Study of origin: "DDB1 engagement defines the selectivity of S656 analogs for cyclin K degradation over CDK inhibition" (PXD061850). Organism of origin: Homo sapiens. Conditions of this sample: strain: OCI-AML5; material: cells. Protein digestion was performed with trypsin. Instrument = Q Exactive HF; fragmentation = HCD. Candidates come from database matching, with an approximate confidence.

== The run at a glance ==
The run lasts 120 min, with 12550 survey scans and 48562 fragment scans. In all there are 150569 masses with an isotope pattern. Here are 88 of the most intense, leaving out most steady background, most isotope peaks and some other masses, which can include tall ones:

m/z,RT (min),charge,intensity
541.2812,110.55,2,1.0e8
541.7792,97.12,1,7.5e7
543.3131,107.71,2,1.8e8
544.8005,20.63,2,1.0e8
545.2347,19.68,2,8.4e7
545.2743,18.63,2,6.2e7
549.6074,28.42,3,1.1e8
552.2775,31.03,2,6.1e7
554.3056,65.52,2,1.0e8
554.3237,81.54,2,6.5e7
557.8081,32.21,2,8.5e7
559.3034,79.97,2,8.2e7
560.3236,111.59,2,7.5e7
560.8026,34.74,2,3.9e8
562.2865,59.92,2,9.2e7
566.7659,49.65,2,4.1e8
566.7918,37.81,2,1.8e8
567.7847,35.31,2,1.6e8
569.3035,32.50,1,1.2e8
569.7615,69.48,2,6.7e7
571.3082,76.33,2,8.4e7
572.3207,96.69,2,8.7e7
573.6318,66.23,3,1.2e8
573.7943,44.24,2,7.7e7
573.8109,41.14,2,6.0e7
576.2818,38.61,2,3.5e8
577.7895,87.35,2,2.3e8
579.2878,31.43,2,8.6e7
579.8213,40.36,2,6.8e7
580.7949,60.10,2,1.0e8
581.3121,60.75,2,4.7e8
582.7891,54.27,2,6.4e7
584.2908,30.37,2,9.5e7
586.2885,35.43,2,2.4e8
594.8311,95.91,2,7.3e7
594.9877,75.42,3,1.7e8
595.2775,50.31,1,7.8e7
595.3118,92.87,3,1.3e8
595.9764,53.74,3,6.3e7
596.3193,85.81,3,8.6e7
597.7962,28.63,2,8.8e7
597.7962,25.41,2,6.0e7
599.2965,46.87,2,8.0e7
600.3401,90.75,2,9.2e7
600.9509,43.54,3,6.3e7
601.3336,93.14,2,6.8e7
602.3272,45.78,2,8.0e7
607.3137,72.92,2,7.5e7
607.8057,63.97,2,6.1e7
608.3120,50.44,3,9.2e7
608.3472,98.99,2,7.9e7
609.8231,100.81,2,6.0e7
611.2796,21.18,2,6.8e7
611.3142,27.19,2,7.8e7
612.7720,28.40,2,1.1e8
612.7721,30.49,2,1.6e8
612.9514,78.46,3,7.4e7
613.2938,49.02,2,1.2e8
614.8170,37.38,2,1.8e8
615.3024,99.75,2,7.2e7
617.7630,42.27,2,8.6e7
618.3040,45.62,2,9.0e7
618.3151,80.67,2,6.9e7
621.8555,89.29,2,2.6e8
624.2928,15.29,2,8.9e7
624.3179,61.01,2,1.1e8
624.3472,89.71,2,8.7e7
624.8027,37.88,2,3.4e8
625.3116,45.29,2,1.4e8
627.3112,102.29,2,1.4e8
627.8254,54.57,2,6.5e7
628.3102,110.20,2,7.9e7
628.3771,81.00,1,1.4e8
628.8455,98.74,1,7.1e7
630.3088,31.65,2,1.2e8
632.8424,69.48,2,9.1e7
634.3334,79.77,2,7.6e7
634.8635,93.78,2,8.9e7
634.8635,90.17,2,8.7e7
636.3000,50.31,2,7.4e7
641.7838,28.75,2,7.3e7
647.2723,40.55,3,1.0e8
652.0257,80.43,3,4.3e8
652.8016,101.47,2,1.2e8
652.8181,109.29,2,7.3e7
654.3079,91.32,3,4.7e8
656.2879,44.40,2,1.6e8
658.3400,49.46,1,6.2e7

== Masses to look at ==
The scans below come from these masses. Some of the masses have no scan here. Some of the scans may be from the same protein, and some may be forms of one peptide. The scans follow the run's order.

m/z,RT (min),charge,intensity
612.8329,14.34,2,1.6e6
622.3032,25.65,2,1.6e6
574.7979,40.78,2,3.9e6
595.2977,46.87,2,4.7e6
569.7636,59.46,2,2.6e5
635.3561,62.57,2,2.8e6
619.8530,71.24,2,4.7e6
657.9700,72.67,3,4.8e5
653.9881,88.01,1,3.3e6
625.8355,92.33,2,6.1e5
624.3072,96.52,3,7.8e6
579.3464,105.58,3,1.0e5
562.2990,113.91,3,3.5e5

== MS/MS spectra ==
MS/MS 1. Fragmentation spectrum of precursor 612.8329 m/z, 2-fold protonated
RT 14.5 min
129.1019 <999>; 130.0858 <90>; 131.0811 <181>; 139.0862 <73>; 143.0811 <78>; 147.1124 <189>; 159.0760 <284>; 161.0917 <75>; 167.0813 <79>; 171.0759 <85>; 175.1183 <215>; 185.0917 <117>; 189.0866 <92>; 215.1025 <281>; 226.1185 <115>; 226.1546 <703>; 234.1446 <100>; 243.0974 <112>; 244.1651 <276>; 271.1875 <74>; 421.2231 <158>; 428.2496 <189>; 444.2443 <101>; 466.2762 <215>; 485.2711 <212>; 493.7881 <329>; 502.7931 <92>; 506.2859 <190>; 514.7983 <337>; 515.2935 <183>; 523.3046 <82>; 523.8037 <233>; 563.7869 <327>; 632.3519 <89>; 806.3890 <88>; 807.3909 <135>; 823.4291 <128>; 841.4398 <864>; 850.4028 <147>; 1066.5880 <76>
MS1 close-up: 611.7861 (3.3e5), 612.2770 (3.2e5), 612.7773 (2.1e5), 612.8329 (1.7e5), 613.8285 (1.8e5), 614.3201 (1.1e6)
Identified fragments:
mz,ion
147.11,y1 +K
244.17,y2 +P
428.25,y4 +PS
841.44,y8
421.22,y8^2+
485.27,y9^2+ +K
1066.59,y10 +P
159.08,b2 +SA
129.10,y1-H2O
130.09,y1-NH3
226.15,y2-H2O
823.43,y8-H2O
131.08,a2
Suggested sequence: SAPKPQTSPSPK
Probability: 99%

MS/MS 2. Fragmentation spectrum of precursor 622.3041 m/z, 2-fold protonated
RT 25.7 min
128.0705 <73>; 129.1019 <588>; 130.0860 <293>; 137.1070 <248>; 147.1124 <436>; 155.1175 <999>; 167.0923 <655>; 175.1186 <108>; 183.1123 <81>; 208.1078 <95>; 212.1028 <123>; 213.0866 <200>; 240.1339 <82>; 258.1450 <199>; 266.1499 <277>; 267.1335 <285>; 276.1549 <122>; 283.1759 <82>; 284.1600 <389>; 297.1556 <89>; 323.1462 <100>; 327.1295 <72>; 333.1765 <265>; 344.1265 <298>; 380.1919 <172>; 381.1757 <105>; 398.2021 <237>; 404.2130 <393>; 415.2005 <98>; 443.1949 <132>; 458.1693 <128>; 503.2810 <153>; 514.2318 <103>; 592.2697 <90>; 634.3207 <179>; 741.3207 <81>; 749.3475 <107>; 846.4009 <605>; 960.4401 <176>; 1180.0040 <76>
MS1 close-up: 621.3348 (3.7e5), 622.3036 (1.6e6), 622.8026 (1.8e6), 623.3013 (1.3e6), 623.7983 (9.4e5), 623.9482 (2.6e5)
Identified fragments:
mz,ion
147.11,y1 +K
276.15,y2 +E
333.18,y3 +G
404.21,y4 +A
503.28,y5 +V
634.32,y6 +M
749.35,y7 +D
846.40,y8 +P
960.44,y9 +N
284.16,b2 +(+26)-EK
398.20,b3 +N
741.32,b6 +PDM
129.10,y1-H2O
130.09,y1-NH3
258.15,y2-H2O
266.15,b2-H2O
267.13,b2-NH3
380.19,b3-H2O
381.18,b3-NH3
592.27,b5-H2O
128.07,a1
212.10,internal NP
213.09,internal PD
327.13,internal NPD
344.13,internal PDM
443.19,internal PDMV
458.17,internal NPDM
514.23,internal PDMVA
Suggested sequence: (+26)-EKNPDMVAGEK
Probability: 90%

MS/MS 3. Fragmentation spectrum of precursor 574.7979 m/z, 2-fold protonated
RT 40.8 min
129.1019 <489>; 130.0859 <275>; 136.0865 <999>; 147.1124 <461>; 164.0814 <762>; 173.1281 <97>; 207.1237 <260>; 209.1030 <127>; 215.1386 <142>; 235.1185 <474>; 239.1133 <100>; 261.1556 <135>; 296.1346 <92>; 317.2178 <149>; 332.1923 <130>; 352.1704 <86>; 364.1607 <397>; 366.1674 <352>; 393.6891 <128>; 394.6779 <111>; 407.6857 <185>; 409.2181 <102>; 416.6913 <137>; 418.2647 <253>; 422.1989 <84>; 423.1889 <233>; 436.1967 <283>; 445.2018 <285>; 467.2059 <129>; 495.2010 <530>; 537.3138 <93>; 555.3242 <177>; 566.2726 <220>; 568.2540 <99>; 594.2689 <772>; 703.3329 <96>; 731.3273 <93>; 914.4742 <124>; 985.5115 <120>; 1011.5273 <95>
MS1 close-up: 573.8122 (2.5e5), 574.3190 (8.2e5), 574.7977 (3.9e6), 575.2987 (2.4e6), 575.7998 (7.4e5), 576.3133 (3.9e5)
Identified fragments:
mz,ion
147.11,y1 +K
317.22,y3 +GL
418.26,y4 +T
555.32,y5 +H
914.47,y8 +EMV
985.51,y9 +A
164.08,b1 +(+26)-H
235.12,b2 +A
364.16,b3 +E
495.20,b4 +M
594.27,b5 +V
731.33,b6 +H
366.17,b6^2+
416.69,b7^2+ +T
445.20,b8^2+ +G
129.10,y1-H2O
130.09,y1-NH3
537.31,y5-H2O
407.69,b7-H2O^2+
436.20,b8-H2O^2+
136.09,a1
207.12,a2
467.21,a4
566.27,a5
703.33,a6
239.11,internal HT
296.13,internal HTG
409.22,internal HTGL
Suggested sequence: (+26)-HAEMVHTGLK
Probability: 90%

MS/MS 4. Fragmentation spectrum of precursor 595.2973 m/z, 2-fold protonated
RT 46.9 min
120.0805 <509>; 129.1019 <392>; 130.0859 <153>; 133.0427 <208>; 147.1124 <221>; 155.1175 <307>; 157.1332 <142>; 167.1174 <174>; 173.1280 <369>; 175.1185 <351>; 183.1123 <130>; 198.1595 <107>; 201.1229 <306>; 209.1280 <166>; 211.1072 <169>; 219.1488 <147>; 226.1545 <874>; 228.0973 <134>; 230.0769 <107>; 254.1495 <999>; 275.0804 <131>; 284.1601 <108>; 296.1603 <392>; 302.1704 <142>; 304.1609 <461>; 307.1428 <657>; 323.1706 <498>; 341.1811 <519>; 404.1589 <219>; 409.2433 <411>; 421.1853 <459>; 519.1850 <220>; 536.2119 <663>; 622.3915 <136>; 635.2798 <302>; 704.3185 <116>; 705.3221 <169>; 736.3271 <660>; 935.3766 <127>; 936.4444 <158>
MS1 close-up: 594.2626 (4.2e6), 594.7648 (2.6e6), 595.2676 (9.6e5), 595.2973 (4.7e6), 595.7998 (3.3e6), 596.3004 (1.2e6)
Identified fragments:
mz,ion
147.11,y1 +K
307.14,y2 +C(cam)
421.19,y3 +N
536.21,y4 +D
635.28,y5 +V
736.33,y6 +T
936.44,y8 +SI
254.15,b2 +(+26)-IN
341.18,b3 +S
129.10,y1-H2O
130.09,y1-NH3
404.16,y3-NH3
519.19,y4-NH3
323.17,b3-H2O
226.15,a2
173.13,internal SI-CO
183.11,internal SI-H2O
201.12,internal SI
230.08,internal DN
275.08,internal NC(cam)
284.16,internal SIT-H2O
302.17,internal SIT
133.04,imm. C(cam)
Suggested sequence: (+26)-INSITVDNC(cam)K
Probability: 90%

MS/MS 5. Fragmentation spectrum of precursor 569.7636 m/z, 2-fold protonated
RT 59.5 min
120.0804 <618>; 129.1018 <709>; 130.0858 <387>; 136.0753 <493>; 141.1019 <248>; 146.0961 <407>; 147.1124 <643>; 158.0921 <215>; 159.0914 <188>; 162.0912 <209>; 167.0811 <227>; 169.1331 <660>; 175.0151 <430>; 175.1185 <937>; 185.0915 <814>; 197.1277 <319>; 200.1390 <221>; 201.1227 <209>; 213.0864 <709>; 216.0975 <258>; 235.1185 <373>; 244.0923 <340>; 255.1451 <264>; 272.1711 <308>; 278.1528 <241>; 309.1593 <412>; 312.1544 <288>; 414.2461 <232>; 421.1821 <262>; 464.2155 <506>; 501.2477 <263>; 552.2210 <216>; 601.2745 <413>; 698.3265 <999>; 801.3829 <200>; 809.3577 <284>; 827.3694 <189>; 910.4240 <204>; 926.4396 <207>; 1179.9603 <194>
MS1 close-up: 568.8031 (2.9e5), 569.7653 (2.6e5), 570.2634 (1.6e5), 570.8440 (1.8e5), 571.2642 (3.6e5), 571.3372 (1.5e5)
Identified fragments:
mz,ion
147.11,y1 +K
278.15,y2 +M
464.22,y4 +GE
601.27,y5 +H
698.33,y6 +P
827.37,y7 +E
926.44,y8 +V
213.09,b2 +DP
312.15,b3 +V
129.10,y1-H2O
130.09,y1-NH3
809.36,y7-H2O
185.09,a2
421.18,internal EPHG
552.22,internal PHGEM
Suggested sequence: DPVEPHGEMK
Probability: 99%

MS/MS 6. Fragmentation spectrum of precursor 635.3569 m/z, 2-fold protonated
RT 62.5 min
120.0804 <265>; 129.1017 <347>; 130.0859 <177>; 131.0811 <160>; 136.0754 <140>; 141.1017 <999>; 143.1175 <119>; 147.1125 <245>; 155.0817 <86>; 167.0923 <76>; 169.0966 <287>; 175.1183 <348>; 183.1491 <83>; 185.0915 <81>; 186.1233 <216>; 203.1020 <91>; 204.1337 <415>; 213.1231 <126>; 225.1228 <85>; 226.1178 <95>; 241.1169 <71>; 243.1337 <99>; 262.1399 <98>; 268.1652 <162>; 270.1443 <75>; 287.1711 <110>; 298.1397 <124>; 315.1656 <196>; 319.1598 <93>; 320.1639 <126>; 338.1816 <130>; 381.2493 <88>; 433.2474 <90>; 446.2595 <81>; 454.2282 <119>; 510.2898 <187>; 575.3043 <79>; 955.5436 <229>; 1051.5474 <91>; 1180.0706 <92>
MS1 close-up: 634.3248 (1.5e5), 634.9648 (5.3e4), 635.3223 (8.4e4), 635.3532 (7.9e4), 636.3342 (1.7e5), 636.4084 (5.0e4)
Identified fragments:
mz,ion
147.11,y1 +K
204.13,y2 +G
446.26,y4 +LE
575.30,y5 +E
955.54,y9
186.12,b1 +(cam)-K
315.17,b2 +E
129.10,y1-H2O
130.09,y1-NH3
298.14,b2-NH3
287.17,a2
268.17,internal PAV
381.25,internal PAVL
510.29,internal PAVLE
Suggested sequence: (cam)-KEPAVLELEGK
Probability: 80%
Other contenders: K(cam)EPAVLELEGK (5%)

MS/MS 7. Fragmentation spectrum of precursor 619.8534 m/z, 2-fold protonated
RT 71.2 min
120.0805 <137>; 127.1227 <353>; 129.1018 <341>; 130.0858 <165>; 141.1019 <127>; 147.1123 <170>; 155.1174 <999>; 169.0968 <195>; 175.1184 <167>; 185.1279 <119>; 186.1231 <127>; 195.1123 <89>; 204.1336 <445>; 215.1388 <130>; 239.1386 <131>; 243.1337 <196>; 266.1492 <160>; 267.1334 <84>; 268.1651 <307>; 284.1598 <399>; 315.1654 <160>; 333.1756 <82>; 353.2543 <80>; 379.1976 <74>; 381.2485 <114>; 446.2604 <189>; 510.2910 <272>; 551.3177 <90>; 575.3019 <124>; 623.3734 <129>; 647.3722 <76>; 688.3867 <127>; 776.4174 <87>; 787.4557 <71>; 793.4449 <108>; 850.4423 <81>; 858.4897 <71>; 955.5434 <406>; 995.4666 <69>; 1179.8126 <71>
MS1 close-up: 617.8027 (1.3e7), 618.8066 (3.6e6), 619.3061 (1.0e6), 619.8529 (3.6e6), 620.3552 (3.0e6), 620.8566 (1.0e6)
Identified fragments:
mz,ion
147.11,y1 +K
204.13,y2 +G
333.18,y3 +E
446.26,y4 +L
575.30,y5 +E
688.39,y6 +L
787.46,y7 +V
858.49,y8 +A
955.54,y9 +P
155.12,b1 +(+26)-K
284.16,b2 +E
551.32,b5 +PAV
793.44,b7 +LE
129.10,y1-H2O
130.09,y1-NH3
186.12,y2-H2O
315.17,y3-H2O
266.15,b2-H2O
267.13,b2-NH3
647.37,b6-NH3
776.42,b7-NH3
127.12,a1
141.10,internal PA-CO
169.10,internal PA
215.14,internal LE-CO
243.13,internal LE
268.17,internal PAV
381.25,internal PAVL
510.29,internal PAVLE
623.37,internal PAVLEL
Suggested sequence: (+26)-KEPAVLELEGK
Probability: 90%

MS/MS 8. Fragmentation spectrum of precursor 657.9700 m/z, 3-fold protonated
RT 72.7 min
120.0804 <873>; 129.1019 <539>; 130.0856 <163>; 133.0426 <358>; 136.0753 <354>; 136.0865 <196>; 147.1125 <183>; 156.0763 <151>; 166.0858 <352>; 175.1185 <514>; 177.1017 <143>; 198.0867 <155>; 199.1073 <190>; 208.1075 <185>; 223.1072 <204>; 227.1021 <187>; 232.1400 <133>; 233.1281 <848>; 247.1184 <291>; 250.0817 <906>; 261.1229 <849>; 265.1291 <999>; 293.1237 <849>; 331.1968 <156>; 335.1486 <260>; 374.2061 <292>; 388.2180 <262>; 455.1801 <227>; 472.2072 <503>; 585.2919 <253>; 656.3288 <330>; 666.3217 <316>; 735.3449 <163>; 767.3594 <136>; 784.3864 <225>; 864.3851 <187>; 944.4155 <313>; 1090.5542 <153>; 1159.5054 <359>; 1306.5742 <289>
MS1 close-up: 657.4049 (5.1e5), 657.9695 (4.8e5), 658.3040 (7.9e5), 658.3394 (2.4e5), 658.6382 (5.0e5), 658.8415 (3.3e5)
Identified fragments:
mz,ion
175.12,y1 +R
335.15,y2 +C(cam)
472.21,y3 +H
585.29,y4 +I
656.33,y5 +A
784.39,y6 +Q
944.42,y7 +C(cam)
1159.51,y9 +SQ
1306.57,y10 +F
293.12,b2 +(+26)-EH
666.32,b5 +PYL
455.18,y3-NH3
767.36,y6-NH3
265.13,a2
233.13,internal PY-CO
261.12,internal PY
374.21,internal PYL
120.08,imm. F
133.04,imm. C(cam)
136.08,imm. Y
Suggested sequence: (+26)-EHPYLFSQC(cam)QAIHC(cam)R
Probability: 55%

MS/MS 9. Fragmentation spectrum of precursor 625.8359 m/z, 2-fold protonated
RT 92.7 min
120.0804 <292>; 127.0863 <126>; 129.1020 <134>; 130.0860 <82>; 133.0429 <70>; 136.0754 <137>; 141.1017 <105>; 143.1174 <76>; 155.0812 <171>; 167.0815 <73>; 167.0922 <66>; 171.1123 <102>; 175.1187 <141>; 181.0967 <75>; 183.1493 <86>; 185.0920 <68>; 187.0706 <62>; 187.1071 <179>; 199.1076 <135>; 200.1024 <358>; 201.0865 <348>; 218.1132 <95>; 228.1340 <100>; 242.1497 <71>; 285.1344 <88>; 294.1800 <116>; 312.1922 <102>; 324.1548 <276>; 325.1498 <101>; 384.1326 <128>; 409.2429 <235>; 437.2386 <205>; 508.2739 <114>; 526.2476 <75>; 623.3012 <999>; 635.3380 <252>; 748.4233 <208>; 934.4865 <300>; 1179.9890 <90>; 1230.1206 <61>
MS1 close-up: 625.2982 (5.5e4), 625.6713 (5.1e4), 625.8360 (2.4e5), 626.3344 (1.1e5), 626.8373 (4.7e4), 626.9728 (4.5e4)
Identified fragments:
mz,ion
218.11,y2 +QA
199.11,b2 +TP
312.19,b3 +L
409.24,b4 +P
635.34,b6 +PE
748.42,b7 +L
934.49,b9 +AD
200.10,y2-H2O
201.09,y2-NH3
181.10,b2-H2O
294.18,b3-H2O
171.11,a2
324.15,internal PPE
437.24,internal LPPE
508.27,internal PPELA
526.25,internal PELAD
623.30,internal PPELAD
Suggested sequence: TPLPPELADVQA
Probability: 99%

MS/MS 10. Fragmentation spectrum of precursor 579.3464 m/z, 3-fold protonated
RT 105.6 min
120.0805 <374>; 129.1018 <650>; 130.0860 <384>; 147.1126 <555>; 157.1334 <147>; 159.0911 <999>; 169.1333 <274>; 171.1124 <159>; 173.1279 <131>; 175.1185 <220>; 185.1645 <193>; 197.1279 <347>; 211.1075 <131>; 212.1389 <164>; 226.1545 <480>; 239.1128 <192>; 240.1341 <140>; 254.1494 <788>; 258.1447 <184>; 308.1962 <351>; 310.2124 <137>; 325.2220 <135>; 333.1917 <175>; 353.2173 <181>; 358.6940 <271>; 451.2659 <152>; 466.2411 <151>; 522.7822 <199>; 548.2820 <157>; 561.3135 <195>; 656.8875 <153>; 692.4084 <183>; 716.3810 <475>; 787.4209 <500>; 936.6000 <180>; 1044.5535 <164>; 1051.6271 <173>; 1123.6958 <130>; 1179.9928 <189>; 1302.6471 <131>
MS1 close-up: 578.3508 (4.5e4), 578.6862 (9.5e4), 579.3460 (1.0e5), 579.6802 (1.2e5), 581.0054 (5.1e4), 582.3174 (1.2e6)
Identified fragments:
mz,ion
147.11,y1 +K
333.19,y2 +W
548.28,y5 +GAS
656.89,y12^2+
692.41,y13^2+ +A
254.15,b2 +(+26)-LN
353.22,b3 +V
129.10,y1-H2O
130.09,y1-NH3
226.15,a2
325.22,a3
159.09,imm. W
Suggested sequence: (+26)-LNVAIVRPSIVGASWK
Probability: 40%

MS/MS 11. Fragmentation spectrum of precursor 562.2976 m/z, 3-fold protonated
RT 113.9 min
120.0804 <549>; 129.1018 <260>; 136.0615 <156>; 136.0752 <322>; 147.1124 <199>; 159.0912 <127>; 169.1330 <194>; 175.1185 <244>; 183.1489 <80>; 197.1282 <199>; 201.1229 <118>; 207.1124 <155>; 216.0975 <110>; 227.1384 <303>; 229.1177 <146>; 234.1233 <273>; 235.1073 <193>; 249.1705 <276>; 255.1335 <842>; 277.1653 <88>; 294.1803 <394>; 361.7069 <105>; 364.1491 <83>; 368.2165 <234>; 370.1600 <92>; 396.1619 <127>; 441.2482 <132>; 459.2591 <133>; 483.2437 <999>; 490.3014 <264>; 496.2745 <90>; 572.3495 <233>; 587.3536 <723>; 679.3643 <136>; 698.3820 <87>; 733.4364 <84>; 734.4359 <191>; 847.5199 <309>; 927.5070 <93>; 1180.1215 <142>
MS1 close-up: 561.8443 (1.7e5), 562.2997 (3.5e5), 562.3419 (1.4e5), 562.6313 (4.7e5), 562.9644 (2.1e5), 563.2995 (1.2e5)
Identified fragments:
mz,ion
147.11,y1 +K
294.18,y2 +F
197.13,y3^2+ +V
490.30,y4 +P
587.35,y5 +P
255.13,b2 +(+26)-LD
368.22,b3 +L
483.24,b4 +D
129.10,y1-H2O
698.38,y6-NH3
679.36,b6-H2O
227.14,a2
201.12,internal DL-CO
216.10,internal SQ
229.12,internal DL
441.25,internal PPVF
120.08,imm. F
Suggested sequence: (+26)-LDLDLTADSQPPVFK
Probability: 90%

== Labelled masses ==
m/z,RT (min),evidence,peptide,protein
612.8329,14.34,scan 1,SAPKPQTSPSPK,CAP1
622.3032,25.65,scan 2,(+26)-EKNPDMVAGEK,EIF2S2
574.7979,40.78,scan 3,(+26)-HAEMVHTGLK,CAP1
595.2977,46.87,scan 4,(+26)-INSITVDNC(cam)K,CAP1
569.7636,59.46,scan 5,DPVEPHGEMK,TRIM28
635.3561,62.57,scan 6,(cam)-KEPAVLELEGK (site uncertain),CAP1
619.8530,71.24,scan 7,(+26)-KEPAVLELEGK,CAP1
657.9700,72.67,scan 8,(+26)-EHPYLFSQC(cam)QAIHC(cam)R (uncertain),"LTA4H, if the peptide is right"
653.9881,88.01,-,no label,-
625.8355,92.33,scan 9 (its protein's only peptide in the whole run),TPLPPELADVQA,ZNF706 (rests on one peptide)
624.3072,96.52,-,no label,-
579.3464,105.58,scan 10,(+26)-LNVAIVRPSIVGASWK (only a guess),"FAR1, if the peptide is right"
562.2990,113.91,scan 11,(+26)-LDLDLTADSQPPVFK,TRIM28

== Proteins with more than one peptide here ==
- Scans 1, 3, 4, 6 and 7: 4 peptides of Adenylyl cyclase-associated protein 1 (CAP1, Q01518). These scans cover residues 72-81, 301-312, 317-327 and 367-376 of its 475 residues.
- Scans 5 and 11: 2 peptides of Transcription intermediary factor 1-beta (TRIM28, Q13263). These scans cover residues 381-390 and 493-507 of its 835 residues.